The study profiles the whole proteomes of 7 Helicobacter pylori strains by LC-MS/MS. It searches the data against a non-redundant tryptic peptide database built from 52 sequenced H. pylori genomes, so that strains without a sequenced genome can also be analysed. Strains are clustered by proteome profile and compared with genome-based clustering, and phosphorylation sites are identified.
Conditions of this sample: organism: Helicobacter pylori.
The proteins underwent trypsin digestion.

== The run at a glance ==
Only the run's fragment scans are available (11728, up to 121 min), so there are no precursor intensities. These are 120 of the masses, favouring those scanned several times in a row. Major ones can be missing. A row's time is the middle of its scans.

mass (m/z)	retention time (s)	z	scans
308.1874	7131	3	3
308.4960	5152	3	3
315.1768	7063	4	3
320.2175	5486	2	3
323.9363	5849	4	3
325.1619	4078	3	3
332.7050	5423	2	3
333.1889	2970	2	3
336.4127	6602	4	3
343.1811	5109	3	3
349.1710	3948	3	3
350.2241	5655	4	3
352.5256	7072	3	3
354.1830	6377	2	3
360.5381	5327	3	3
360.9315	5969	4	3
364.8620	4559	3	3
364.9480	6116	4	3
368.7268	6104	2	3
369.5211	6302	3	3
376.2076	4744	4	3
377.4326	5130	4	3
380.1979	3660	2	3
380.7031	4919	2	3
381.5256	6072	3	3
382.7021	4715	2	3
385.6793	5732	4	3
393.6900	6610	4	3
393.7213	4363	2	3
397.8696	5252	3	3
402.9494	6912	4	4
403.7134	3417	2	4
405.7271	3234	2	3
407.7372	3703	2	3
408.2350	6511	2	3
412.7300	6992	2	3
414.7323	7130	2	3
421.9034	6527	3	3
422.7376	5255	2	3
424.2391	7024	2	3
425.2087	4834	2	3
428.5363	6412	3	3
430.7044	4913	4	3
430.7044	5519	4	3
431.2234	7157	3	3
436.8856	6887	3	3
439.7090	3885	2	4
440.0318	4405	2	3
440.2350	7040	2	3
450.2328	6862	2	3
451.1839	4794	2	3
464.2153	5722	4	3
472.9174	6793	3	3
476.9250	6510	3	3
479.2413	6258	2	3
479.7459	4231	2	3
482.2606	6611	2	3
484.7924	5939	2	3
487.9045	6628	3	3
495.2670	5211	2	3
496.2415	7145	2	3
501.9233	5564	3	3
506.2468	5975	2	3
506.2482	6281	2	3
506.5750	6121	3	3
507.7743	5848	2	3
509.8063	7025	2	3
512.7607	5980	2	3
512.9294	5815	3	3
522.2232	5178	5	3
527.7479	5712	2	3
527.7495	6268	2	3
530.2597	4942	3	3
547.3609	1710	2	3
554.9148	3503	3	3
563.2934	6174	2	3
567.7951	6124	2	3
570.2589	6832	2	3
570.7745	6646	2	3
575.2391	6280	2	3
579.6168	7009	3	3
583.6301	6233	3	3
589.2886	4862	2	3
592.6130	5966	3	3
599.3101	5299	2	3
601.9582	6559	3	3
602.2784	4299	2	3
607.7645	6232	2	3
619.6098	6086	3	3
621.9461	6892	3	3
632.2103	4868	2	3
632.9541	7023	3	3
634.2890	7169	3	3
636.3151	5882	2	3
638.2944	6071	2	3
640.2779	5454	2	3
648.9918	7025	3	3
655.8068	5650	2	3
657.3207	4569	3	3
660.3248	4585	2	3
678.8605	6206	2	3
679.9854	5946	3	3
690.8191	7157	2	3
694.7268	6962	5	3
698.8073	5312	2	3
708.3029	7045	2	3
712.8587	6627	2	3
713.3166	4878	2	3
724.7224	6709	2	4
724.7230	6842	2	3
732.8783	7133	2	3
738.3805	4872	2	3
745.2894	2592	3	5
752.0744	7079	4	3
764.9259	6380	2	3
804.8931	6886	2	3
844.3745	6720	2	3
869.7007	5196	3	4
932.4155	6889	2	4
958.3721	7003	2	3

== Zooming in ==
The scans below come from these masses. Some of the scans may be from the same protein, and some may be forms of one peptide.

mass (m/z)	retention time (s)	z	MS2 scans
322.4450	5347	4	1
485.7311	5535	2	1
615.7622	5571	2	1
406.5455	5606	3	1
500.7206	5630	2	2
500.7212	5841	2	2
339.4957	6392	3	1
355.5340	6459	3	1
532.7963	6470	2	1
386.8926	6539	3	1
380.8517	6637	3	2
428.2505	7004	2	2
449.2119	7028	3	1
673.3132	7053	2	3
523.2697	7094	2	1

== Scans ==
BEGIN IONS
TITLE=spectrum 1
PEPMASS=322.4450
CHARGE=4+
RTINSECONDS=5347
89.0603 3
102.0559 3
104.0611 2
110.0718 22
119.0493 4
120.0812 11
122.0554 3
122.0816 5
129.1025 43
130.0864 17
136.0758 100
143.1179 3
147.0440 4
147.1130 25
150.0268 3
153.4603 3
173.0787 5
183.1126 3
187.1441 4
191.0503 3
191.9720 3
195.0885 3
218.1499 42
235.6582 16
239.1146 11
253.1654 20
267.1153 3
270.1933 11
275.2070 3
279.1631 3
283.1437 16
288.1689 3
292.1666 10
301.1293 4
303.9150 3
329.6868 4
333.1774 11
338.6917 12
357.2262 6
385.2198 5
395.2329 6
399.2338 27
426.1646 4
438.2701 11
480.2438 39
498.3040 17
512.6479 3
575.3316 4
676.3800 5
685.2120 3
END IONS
Sequence: LREVITHYKK [0.99]
From: Serine--tRNA ligase (serS, P56458)
Annotation: 147.1130 = y1+ +K, 275.2070 = y2+ +K, 438.2701 = y3+ +Y, 575.3316 = y4+ +H, 288.1689 = y4++, 676.3800 = y5+ +T, 338.6917 = y5++, 395.2329 = y6++ +I, 270.1933 = b2+ +LR, 399.2338 = b3+ +E, 498.3040 = b4+ +V, 129.1025 = y1-H2O+, 130.0864 = y1-NH3+, 329.6868 = y5-H2O++, 253.1654 = b2-NH3+, 239.1146 = int(TH), 292.1666 = int(YK), 301.1293 = int(HY), 385.2198 = int(REV), 102.0559 = immonium E, 110.0718 = immonium H, 136.0758 = immonium Y

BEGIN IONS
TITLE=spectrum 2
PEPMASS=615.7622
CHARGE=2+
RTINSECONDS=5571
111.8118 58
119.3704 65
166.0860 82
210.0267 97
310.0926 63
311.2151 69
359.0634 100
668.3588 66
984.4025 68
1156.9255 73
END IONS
Sequence: VM(ox)M(ox)TNC(cam)DSIK [0.60]
From: Transglycosylase SLT domain-containing protein (HGK51_04745, A0ABD7CCM2), if the peptide is right
Annotation: 984.4025 = y8+

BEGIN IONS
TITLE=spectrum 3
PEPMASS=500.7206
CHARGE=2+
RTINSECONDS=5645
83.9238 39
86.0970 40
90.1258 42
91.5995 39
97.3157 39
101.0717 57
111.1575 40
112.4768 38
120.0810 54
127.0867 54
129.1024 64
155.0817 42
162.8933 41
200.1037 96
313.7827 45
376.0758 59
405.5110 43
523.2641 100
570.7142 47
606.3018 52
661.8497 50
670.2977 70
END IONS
Sequence: GAAMM(ox)AYNR [0.90]
From: Pyruvate ferredoxin oxidoreductase (porC, A0AB36S2Q1)
Annotation: 523.2641 = y4+, 670.2977 = y5+ +M(ox), 200.1037 = b3+ +GAA, 606.3018 = y5-CH4SO+, 101.0717 = a2+

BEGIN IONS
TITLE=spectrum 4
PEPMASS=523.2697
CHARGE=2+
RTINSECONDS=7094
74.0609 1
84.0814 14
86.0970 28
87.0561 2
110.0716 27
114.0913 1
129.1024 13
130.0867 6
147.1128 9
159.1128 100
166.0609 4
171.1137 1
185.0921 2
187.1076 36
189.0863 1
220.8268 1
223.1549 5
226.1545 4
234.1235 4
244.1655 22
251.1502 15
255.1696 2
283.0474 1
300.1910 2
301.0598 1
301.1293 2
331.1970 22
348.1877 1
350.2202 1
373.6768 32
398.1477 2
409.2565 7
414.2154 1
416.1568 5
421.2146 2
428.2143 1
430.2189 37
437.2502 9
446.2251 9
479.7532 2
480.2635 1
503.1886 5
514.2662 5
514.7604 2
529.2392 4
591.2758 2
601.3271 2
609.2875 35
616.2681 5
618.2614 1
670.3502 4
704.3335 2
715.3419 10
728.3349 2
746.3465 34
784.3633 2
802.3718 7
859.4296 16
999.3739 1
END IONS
Sequence: SVLHYDSPK [0.99]
From: Phosphate acyltransferase (plsX, O24993)
Annotation: 147.1128 = y1+ +K, 244.1655 = y2+ +P, 331.1970 = y3+ +S, 446.2251 = y4+ +D, 609.2875 = y5+ +Y, 746.3465 = y6+ +H, 373.6768 = y6++, 859.4296 = y7+ +L, 430.2189 = y7++, 479.7532 = y8++ +V, 187.1076 = b2+ +SV, 300.1910 = b3+ +L, 437.2502 = b4+ +H, 715.3419 = b6+ +YD, 802.3718 = b7+ +S, 129.1024 = y1-H2O+, 130.0867 = y1-NH3+, 226.1545 = y2-H2O+, 428.2143 = y4-H2O+, 591.2758 = y5-H2O+, 728.3349 = y6-H2O+, 421.2146 = y7-H2O++, 784.3633 = b7-H2O+, 159.1128 = a2+, 409.2565 = a4+, 514.2662 = precursor-H2O++, 514.7604 = precursor-NH3++, 185.0921 = int(SP), 223.1549 = int(LH-CO), 251.1502 = int(LH), 301.1293 = int(HY), 350.2202 = int(VLH), 414.2154 = int(LHY), 416.1568 = int(HYD), 503.1886 = int(HYDS), 529.2392 = int(LHYD), 84.0814 = immonium K-NH3, 86.0970 = immonium L/I, 110.0716 = immonium H

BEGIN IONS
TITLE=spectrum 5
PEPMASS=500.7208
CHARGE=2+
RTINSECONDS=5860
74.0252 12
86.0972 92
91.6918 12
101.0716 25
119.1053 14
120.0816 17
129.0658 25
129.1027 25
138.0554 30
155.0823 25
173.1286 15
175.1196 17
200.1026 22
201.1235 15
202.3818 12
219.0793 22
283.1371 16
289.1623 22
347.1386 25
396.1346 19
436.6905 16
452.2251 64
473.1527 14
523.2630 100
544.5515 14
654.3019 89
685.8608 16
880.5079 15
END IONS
Sequence: GAAM(ox)MAYNR [0.99]
From: Pyruvate ferredoxin oxidoreductase (porC, A0AB36S2Q1)
Annotation: 175.1196 = y1+ +R, 289.1623 = y2+ +N, 452.2251 = y3+ +Y, 523.2630 = y4+ +A, 654.3019 = y5+ +M, 436.6905 = y7++ +AM(ox), 129.0658 = b2+ +GA, 200.1026 = b3+ +A, 347.1386 = b4+ +M(ox), 101.0716 = a2+, 219.0793 = int(AM(ox))

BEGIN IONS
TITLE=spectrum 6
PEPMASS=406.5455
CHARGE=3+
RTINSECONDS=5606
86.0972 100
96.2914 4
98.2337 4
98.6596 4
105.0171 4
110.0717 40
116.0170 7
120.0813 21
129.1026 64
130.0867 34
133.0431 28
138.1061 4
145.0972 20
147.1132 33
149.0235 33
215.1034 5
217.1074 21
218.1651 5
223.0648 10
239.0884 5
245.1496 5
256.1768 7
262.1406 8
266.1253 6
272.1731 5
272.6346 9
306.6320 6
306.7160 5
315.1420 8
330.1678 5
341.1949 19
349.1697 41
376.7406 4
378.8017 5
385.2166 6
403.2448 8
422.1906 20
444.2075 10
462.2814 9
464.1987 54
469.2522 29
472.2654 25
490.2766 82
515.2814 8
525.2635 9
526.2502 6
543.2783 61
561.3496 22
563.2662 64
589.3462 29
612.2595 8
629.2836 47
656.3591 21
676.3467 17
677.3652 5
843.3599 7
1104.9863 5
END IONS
Sequence: RVFSVC(cam)GAHGK [0.99]
From: UDP-N-acetylmuramate--L-alanine ligase (murC, O25340)
Annotation: 147.1132 = y1+ +K, 341.1949 = y3+ +HG, 469.2522 = y5+ +GA, 629.2836 = y6+ +C(cam), 315.1420 = y6++, 256.1768 = b2+ +RV, 403.2448 = b3+ +F, 490.2766 = b4+ +S, 589.3462 = b5+ +V, 129.1026 = y1-H2O+, 130.0867 = y1-NH3+, 612.2595 = y6-NH3+, 306.6320 = y6-NH3++, 472.2654 = b4-H2O+, 462.2814 = a4+, 561.3496 = a5+, 266.1253 = int(GAH), 110.0717 = immonium H, 120.0813 = immonium F, 133.0431 = immonium C(cam)
Apparently also in the isolation window: KADEVIVDSDK/3 at m/z 406.88, with 262.1406 = y2+, 349.1697 = y3+, 444.2075 = b4+, 464.1987 = y4+, 543.2783 = b5+, 563.2662 = y5+, 656.3591 = b6+

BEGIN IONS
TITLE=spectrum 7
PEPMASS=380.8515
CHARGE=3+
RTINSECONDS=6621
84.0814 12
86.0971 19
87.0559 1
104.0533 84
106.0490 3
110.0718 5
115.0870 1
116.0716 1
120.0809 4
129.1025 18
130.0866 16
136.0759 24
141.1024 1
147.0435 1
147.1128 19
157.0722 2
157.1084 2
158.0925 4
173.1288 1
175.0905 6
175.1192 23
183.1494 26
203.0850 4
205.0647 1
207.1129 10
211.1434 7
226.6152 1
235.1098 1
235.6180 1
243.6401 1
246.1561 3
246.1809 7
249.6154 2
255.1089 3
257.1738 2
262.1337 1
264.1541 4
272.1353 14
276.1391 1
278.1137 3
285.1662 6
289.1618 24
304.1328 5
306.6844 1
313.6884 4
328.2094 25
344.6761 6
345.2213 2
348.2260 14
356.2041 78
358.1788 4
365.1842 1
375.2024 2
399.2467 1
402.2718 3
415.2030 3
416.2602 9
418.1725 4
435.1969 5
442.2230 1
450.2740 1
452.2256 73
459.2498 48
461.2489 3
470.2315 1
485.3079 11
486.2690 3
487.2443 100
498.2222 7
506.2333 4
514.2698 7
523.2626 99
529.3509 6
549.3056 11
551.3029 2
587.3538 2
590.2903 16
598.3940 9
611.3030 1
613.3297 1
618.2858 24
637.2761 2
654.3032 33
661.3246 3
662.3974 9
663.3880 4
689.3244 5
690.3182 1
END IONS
Compared with scan 5, the neutral mass is about 140.11 Da heavier. The peaks in common include that scan's y1+, y2+, y3+, y4+ and y5+. Shifted by that mass: scan 5's b4+ to 487.2443 (b5+ here).
Sequence: RGAAMMAYNR [0.99]
From: Pyruvate ferredoxin oxidoreductase (porC, A0AB36S2Q1)
Annotation: 175.1192 = y1+ +R, 289.1618 = y2+ +N, 452.2256 = y3+ +Y, 226.6152 = y3++, 523.2626 = y4+ +A, 262.1337 = y4++, 654.3032 = y5+ +M, 285.1662 = b3+ +RGA, 356.2041 = b4+ +A, 487.2443 = b5+ +M, 618.2858 = b6+ +M, 689.3244 = b7+ +A, 157.1084 = y1-H2O+, 158.0925 = y1-NH3+, 272.1353 = y2-NH3+, 435.1969 = y3-NH3+, 506.2333 = y4-NH3+, 637.2761 = y5-NH3+, 257.1738 = a3+, 328.2094 = a4+, 459.2498 = a5+, 590.2903 = a6+, 661.3246 = a7+, 175.0905 = int(AM-CO), 203.0850 = int(AM), 207.1129 = int(AY-CO), 235.1098 = int(AY), 278.1137 = int(YN), 87.0559 = immonium N, 104.0533 = immonium M, 136.0759 = immonium Y

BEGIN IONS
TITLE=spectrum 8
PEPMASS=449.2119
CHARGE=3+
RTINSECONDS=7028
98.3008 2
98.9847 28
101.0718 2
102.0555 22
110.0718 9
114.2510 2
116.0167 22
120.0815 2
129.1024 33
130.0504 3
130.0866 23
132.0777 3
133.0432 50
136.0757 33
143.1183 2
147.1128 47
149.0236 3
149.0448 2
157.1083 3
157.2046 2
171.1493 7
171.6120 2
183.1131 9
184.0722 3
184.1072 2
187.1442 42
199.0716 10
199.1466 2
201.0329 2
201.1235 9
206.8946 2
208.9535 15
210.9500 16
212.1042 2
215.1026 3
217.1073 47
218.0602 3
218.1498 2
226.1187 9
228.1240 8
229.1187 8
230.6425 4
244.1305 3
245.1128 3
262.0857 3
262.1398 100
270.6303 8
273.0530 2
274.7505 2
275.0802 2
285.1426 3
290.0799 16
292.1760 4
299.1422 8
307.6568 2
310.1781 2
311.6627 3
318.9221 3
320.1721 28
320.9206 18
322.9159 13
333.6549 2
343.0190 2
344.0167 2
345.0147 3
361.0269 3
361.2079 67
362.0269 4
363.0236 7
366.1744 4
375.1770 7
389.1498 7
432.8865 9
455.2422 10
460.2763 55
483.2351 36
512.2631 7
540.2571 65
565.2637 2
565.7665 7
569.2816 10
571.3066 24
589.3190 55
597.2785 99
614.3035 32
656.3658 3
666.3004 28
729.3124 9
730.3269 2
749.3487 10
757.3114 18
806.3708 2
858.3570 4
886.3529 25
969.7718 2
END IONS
Sequence: RYYGGC(cam)EVVDK [0.99]
From: Serine hydroxymethyltransferase (glyA, P56089)
Annotation: 147.1128 = y1+ +K, 262.1398 = y2+ +D, 361.2079 = y3+ +V, 460.2763 = y4+ +V, 230.6425 = y4++, 589.3190 = y5+ +E, 749.3487 = y6+ +C(cam), 375.1770 = y6++, 806.3708 = y7+ +G, 320.1721 = b2+ +RY, 483.2351 = b3+ +Y, 540.2571 = b4+ +G, 270.6303 = b4++, 597.2785 = b5+ +G, 299.1422 = b5++, 757.3114 = b6+ +C(cam), 886.3529 = b7+ +E, 129.1024 = y1-H2O+, 130.0866 = y1-NH3+, 244.1305 = y2-H2O+, 245.1128 = y2-NH3+, 571.3066 = y5-H2O+, 366.1744 = y6-H2O++, 292.1760 = a2+, 455.2422 = a3+, 512.2631 = a4+, 569.2816 = a5+, 729.3124 = a6+, 858.3570 = a7+, 201.1235 = int(EV-CO), 215.1026 = int(VD), 218.0602 = int(GC(cam)), 229.1187 = int(EV), 262.0857 = int(C(cam)E-CO), 275.0802 = int(GGC(cam)), 290.0799 = int(C(cam)E), 389.1498 = int(C(cam)EV), 102.0555 = immonium E, 133.0432 = immonium C(cam), 136.0757 = immonium Y

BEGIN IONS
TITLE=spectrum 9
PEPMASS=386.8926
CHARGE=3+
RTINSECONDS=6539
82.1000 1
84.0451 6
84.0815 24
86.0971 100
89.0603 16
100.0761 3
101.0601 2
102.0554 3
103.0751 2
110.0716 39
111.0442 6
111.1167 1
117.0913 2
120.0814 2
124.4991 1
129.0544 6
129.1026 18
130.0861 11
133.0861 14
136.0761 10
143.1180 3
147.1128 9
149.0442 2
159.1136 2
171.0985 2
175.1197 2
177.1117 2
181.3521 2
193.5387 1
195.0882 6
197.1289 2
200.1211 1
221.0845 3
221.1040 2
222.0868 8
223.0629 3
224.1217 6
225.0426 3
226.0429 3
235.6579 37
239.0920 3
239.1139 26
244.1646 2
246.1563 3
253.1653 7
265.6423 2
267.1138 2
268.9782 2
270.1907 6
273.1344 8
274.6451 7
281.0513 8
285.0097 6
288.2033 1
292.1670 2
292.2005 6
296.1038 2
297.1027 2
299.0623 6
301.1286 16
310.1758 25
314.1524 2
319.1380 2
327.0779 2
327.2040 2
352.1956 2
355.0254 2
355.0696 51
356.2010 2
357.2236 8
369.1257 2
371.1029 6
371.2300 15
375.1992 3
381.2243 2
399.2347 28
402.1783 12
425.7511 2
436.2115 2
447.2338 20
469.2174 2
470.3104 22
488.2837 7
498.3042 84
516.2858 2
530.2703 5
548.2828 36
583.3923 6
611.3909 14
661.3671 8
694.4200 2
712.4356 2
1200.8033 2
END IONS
Relative to scan 1, the neutral mass is about 128.09 Da lighter. The peaks in common include scan 1's b2+, b3+, b4+ and y1+. Moved by the same mass, divided by the ion's charge: scan 1's y3+ to 310.1758 (y2+ here), y4+ to 447.2338 (y3+ here), y4++ to 224.1217 (y3++ here), y5+ to 548.2828 (y4+ here), y5++ to 274.6451 (y4++ here).
Sequence: LREVITHYK [0.99]
From: Serine--tRNA ligase (serS, P56458)
Annotation: 147.1128 = y1+ +K, 310.1758 = y2+ +Y, 447.2338 = y3+ +H, 224.1217 = y3++, 548.2828 = y4+ +T, 274.6451 = y4++, 661.3671 = y5+ +I, 270.1907 = b2+ +LR, 399.2347 = b3+ +E, 200.1211 = b3++, 498.3042 = b4+ +V, 611.3909 = b5+ +I, 712.4356 = b6+ +T, 129.1026 = y1-H2O+, 130.0861 = y1-NH3+, 292.1670 = y2-H2O+, 530.2703 = y4-H2O+, 265.6423 = y4-H2O++, 253.1653 = b2-NH3+, 694.4200 = b6-H2O+, 470.3104 = a4+, 583.3923 = a5+, 221.1040 = int(TH-H2O), 239.1139 = int(TH), 273.1344 = int(HY-CO), 301.1286 = int(HY), 352.1956 = int(ITH), 402.1783 = int(THY), 84.0451 = immonium E-H2O, 84.0815 = immonium K-NH3, 86.0971 = immonium L/I, 102.0554 = immonium E, 110.0716 = immonium H, 136.0761 = immonium Y

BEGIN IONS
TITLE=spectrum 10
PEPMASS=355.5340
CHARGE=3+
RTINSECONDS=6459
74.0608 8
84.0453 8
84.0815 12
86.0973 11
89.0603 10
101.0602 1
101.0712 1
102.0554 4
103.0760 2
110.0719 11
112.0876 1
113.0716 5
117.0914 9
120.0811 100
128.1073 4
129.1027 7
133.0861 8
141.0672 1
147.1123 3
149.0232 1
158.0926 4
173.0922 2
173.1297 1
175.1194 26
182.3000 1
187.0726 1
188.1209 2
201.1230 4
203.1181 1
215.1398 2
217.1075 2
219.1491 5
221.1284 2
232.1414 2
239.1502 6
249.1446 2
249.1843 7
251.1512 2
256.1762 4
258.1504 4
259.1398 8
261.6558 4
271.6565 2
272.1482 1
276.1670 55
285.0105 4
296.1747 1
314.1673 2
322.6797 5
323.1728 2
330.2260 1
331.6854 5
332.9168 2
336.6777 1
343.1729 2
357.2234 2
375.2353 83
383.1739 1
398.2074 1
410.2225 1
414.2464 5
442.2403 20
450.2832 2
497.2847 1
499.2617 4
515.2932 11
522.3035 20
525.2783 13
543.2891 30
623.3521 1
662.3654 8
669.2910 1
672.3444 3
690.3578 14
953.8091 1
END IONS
Sequence: VRGETFVTR [0.99]
From: GDP-mannose 4,6-dehydratase (gmd, A0AAE5NY60)
Annotation: 175.1194 = y1+ +R, 276.1670 = y2+ +T, 375.2353 = y3+ +V, 188.1209 = y3++, 522.3035 = y4+ +F, 261.6558 = y4++, 623.3521 = y5+ +T, 256.1762 = b2+ +VR, 442.2403 = b4+ +GE, 543.2891 = b5+ +T, 272.1482 = b5++, 690.3578 = b6+ +F, 158.0926 = y1-NH3+, 259.1398 = y2-NH3+, 357.2234 = y3-H2O+, 239.1502 = b2-NH3+, 120.0811 = b2-NH3++, 296.1747 = b3-NH3+, 525.2783 = b5-H2O+, 672.3444 = b6-H2O+, 336.6777 = b6-H2O++, 414.2464 = a4+, 515.2932 = a5+, 662.3654 = a6+, 173.1297 = int(VT-CO), 187.0726 = int(GE), 201.1230 = int(VT), 343.1729 = int(RGE), 74.0608 = immonium T, 84.0453 = immonium E-H2O, 102.0554 = immonium E, 112.0876 = immonium R-NH3

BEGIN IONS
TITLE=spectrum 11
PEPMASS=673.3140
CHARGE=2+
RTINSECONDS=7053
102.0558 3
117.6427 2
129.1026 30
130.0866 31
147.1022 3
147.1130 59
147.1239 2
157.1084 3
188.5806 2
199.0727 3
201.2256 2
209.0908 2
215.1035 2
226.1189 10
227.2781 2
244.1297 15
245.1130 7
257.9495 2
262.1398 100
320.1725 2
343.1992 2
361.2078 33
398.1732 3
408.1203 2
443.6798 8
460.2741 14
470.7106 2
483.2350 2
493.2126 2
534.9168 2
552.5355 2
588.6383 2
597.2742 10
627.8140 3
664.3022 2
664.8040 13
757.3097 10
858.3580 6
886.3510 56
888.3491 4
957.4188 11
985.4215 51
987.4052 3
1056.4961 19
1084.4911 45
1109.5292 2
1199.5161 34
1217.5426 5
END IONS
The same neutral mass as scan 8, in a different charge state and at about the same time. The peaks in common include that scan's b3+, b5+, b6+, b7+, y1+, y2+, y3+ and y4+.
Sequence: RYYGGC(cam)EVVDK [0.99]
From: Serine hydroxymethyltransferase (glyA, P56089)
Annotation: 147.1130 = y1+ +K, 262.1398 = y2+ +D, 361.2078 = y3+ +V, 460.2741 = y4+ +V, 320.1725 = b2+ +RY, 483.2350 = b3+ +Y, 597.2742 = b5+ +GG, 757.3097 = b6+ +C(cam), 886.3510 = b7+ +E, 443.6798 = b7++, 985.4215 = b8+ +V, 493.2126 = b8++, 1084.4911 = b9+ +V, 1199.5161 = b10+ +D, 129.1026 = y1-H2O+, 130.0866 = y1-NH3+, 244.1297 = y2-H2O+, 245.1130 = y2-NH3+, 343.1992 = y3-H2O+, 858.3580 = a7+, 957.4188 = a8+, 1056.4961 = a9+, 664.3022 = precursor-H2O++, 664.8040 = precursor-NH3++, 215.1035 = int(VD), 102.0558 = immonium E

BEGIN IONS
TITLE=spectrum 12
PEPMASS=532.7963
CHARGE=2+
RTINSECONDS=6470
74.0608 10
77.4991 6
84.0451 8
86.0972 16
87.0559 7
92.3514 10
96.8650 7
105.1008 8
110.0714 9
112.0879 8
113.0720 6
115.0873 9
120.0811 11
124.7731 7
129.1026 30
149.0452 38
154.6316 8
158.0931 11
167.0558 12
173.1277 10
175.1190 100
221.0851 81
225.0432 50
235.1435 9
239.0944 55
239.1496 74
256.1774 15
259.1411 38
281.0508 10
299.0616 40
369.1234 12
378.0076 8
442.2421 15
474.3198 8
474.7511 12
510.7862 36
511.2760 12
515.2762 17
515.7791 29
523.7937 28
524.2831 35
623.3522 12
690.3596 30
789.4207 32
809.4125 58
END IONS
The same neutral mass as scan 10, in a different charge state and at about the same time. Recurring here: scan 10's b2+, b4+, b6+, y1+ and y5+.
Sequence: VRGETFVTR [0.98]
From: GDP-mannose 4,6-dehydratase (gmd, A0AAE5NY60)
Annotation: 175.1190 = y1+ +R, 623.3522 = y5+, 809.4125 = y7+ +GE, 256.1774 = b2+ +VR, 442.2421 = b4+ +GE, 690.3596 = b6+ +TF, 789.4207 = b7+ +V, 158.0931 = y1-NH3+, 259.1411 = y2-NH3+, 474.7511 = y8-NH3++, 239.1496 = b2-NH3+, 523.7937 = precursor-H2O++, 524.2831 = precursor-NH3++, 74.0608 = immonium T, 84.0451 = immonium E-H2O, 112.0879 = immonium R-NH3, 120.0811 = immonium F

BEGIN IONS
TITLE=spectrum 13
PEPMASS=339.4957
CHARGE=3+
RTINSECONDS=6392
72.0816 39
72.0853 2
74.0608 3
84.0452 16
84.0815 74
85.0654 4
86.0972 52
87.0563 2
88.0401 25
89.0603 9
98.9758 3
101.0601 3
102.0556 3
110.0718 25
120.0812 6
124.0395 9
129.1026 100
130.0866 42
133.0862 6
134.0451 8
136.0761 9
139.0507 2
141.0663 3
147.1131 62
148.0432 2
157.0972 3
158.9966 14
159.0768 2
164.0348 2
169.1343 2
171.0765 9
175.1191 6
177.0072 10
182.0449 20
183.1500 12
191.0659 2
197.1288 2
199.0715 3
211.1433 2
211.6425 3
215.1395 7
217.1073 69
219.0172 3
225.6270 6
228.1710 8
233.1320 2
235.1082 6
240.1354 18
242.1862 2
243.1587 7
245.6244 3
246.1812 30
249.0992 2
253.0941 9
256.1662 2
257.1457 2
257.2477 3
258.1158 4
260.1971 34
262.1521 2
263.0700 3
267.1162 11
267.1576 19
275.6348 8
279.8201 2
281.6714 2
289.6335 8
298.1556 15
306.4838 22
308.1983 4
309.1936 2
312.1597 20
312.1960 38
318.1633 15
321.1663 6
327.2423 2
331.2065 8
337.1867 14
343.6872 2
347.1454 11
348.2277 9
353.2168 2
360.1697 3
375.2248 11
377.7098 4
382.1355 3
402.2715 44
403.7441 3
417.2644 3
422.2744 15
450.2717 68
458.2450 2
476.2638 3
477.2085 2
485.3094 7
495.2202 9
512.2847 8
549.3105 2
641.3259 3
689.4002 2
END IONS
Sequence: DM(ox)LEHDLK [0.99]
From: a variant or close relative of GDP-mannose 4,6-dehydratase (gmd, A0AAE5NY60)
Annotation: 147.1131 = y1+ +K, 74.0608 = y1++, 260.1971 = y2+ +L, 375.2248 = y3+ +D, 512.2847 = y4+ +H, 641.3259 = y5+ +E, 321.1663 = y5++, 377.7098 = y6++ +L, 263.0700 = b2+ +DM(ox), 129.1026 = y1-H2O+, 130.0866 = y1-NH3+, 242.1862 = y2-H2O+, 312.1597 = y5-H2O++, 199.0715 = b2-CH4SO+, 88.0401 = a1+, 318.1633 = precursor-CH4SO+++, 382.1355 = int(EHD), 495.2202 = int(LEHD), 84.0452 = immonium E-H2O, 84.0815 = immonium K-NH3, 86.0972 = immonium L/I, 102.0556 = immonium E, 110.0718 = immonium H

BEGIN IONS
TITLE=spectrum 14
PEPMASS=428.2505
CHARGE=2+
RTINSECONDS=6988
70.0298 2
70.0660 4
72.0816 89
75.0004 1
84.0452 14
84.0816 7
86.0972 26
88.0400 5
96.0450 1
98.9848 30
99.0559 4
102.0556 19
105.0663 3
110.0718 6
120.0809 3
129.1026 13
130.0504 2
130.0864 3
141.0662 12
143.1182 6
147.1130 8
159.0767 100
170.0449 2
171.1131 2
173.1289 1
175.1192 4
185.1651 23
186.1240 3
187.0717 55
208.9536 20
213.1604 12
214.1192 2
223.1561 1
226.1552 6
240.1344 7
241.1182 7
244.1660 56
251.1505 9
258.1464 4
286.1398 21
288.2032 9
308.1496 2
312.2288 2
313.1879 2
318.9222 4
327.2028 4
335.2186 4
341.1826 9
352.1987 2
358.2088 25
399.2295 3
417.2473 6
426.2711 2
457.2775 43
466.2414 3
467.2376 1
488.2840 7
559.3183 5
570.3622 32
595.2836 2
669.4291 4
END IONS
Sequence: DAVLVNPK [0.99]
From: Fructose-bisphosphate aldolase (fba, P56109)
Annotation: 147.1130 = y1+ +K, 244.1660 = y2+ +P, 358.2088 = y3+ +N, 457.2775 = y4+ +V, 570.3622 = y5+ +L, 669.4291 = y6+ +V, 335.2186 = y6++, 187.0717 = b2+ +DA, 286.1398 = b3+ +V, 129.1026 = y1-H2O+, 130.0864 = y1-NH3+, 226.1552 = y2-H2O+, 341.1826 = y3-NH3+, 88.0400 = a1+, 159.0767 = a2+, 258.1464 = a3+, 143.1182 = int(AV-CO), 171.1131 = int(AV), 185.1651 = int(VL-CO), 186.1240 = int(VN-CO), 213.1604 = int(VL), 214.1192 = int(VN), 312.2288 = int(VLV), 327.2028 = int(LVN), 426.2711 = int(VLVN), 70.0660 = immonium P, 72.0816 = immonium V, 84.0816 = immonium K-NH3, 86.0972 = immonium L/I

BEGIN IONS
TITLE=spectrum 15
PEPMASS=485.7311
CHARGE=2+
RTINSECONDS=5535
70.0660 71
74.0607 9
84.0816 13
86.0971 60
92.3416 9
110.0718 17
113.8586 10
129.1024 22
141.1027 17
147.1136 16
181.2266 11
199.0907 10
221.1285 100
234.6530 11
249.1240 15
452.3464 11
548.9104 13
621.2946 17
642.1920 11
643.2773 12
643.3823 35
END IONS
Sequence: TFTPM(ox)ETK [0.90]
From: Penicillin binding protein (PBP1, Q8L105)
Annotation: 147.1136 = y1+ +K, 621.2946 = y5+, 249.1240 = b2+ +TF, 129.1024 = y1-H2O+, 74.0607 = a1+, 221.1285 = a2+, 70.0660 = immonium P, 84.0816 = immonium K-NH3

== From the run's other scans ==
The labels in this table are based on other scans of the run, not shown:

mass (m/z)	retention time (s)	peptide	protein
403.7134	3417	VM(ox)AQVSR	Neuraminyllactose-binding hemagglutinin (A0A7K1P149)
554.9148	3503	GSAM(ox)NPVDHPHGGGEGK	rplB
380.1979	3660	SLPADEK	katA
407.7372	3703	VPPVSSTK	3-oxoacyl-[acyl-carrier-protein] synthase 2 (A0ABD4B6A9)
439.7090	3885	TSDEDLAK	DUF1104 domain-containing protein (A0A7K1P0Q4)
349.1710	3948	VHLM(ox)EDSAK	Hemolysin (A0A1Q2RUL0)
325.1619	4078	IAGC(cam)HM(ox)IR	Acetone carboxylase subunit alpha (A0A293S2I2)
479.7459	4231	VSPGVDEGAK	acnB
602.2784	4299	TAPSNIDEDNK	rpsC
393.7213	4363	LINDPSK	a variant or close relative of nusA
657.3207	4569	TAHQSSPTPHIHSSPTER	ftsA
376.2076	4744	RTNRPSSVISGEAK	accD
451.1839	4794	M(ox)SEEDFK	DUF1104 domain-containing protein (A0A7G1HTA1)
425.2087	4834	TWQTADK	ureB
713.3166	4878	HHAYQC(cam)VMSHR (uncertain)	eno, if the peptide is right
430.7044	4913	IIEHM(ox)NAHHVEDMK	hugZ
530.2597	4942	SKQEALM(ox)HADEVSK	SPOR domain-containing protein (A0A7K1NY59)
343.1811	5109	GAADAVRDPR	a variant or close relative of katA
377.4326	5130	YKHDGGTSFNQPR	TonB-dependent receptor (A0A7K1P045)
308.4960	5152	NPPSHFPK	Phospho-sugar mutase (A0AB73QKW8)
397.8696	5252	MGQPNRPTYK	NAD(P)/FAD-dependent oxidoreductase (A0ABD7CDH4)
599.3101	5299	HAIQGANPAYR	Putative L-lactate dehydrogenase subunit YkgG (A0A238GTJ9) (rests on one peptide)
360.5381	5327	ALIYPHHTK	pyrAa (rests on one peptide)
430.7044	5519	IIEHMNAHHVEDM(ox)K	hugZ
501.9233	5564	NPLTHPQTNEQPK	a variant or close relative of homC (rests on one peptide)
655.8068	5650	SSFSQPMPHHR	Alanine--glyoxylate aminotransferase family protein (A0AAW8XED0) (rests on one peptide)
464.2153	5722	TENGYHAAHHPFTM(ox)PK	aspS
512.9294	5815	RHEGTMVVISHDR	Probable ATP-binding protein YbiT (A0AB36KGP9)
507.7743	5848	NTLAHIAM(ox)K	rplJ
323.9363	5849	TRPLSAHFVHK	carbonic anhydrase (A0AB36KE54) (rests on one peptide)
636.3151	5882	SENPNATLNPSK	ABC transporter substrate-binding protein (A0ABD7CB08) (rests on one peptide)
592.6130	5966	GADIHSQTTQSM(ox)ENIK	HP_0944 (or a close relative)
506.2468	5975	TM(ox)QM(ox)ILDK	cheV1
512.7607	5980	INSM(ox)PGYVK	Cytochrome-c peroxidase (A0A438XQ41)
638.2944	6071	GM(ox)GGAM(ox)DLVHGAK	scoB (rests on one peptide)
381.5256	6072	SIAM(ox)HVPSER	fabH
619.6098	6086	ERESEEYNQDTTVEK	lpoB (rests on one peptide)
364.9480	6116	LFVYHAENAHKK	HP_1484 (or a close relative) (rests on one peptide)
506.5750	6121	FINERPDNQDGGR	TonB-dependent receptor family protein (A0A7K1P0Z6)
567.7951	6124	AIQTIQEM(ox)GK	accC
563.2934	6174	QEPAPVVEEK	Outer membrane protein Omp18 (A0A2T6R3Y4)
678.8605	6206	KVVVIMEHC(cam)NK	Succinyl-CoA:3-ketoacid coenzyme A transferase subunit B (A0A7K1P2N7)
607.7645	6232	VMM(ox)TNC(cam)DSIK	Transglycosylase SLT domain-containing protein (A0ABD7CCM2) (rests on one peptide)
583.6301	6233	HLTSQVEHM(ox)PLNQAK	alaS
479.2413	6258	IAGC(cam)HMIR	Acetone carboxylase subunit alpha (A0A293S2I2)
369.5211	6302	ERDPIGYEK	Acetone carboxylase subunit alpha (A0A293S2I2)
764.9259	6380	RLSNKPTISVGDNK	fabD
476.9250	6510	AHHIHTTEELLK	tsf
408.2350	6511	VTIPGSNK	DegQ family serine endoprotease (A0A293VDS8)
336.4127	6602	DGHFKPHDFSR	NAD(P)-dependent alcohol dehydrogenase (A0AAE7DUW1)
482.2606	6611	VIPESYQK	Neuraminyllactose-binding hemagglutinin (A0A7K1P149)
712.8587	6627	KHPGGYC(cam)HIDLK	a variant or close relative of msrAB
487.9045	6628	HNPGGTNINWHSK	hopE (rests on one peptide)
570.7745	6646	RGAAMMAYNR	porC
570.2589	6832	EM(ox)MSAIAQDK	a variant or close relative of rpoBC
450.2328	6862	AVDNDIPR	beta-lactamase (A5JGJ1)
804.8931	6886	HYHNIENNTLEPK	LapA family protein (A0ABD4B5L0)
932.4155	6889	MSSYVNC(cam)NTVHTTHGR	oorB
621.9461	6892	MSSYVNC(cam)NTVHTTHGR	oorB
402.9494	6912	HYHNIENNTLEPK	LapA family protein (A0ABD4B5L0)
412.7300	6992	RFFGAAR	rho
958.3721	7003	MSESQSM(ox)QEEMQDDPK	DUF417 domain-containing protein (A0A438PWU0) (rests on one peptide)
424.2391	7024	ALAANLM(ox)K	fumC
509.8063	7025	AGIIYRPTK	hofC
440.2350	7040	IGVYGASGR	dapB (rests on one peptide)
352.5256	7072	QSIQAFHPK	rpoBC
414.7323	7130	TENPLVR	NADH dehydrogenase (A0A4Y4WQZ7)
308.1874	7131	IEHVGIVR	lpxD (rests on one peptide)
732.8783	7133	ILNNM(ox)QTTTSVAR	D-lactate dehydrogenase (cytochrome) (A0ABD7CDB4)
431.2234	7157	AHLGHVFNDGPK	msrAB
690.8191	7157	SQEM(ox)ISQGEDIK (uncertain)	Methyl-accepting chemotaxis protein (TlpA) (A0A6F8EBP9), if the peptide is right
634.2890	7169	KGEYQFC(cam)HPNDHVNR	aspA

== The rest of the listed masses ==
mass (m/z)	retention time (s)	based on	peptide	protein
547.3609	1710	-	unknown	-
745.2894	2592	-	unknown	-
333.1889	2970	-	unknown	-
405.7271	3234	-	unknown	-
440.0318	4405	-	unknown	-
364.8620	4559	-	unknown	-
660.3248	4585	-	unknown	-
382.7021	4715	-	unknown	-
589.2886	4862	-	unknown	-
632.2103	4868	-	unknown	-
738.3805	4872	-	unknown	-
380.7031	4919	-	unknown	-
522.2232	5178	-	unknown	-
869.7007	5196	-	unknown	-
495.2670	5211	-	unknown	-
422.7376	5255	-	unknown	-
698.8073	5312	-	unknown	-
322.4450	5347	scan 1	LREVITHYKK	serS
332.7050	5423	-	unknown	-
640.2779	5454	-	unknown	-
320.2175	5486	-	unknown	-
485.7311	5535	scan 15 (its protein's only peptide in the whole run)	TFTPM(ox)ETK	PBP1 (rests on one peptide)
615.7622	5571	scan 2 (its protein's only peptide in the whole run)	VM(ox)M(ox)TNC(cam)DSIK (uncertain)	Transglycosylase SLT domain-containing protein (A0ABD7CCM2), if the peptide is right (rests on one peptide)
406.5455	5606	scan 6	RVFSVC(cam)GAHGK	murC
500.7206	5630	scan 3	GAAMM(ox)AYNR	porC
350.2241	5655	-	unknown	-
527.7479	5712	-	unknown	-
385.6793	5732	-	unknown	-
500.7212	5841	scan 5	GAAM(ox)MAYNR	porC
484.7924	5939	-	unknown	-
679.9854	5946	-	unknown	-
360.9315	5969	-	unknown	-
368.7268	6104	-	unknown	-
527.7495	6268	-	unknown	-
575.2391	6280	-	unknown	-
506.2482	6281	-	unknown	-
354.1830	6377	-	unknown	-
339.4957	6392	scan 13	DM(ox)LEHDLK	a variant or close relative of gmd
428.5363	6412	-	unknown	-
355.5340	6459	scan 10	VRGETFVTR	gmd
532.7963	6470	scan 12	VRGETFVTR	gmd
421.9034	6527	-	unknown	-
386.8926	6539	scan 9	LREVITHYK	serS
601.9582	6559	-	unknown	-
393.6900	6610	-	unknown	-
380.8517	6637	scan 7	RGAAMMAYNR	porC
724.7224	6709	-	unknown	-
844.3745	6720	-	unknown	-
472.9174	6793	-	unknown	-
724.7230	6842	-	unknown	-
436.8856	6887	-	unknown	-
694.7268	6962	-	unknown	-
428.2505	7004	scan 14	DAVLVNPK	fba
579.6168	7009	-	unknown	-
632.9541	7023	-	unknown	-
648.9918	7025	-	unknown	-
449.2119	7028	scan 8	RYYGGC(cam)EVVDK	glyA
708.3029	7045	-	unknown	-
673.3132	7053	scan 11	RYYGGC(cam)EVVDK	glyA
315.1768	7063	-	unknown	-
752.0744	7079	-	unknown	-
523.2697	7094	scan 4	SVLHYDSPK	plsX
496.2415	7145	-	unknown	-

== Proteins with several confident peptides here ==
- Scans 1 and 9: 2 peptides of Serine--tRNA ligase (serS, P56458). These scans cover residues 32-41 of its 415 residues.
- Scans 3, 5 and 7: 2 peptides of Pyruvate ferredoxin oxidoreductase (porC, A0AB36S2Q1). These scans cover residues 43-52 of its 186 residues.
- Scans 10, 12 and 13: 2 peptides of GDP-mannose 4,6-dehydratase (gmd, A0AAE5NY60) or of its close relatives.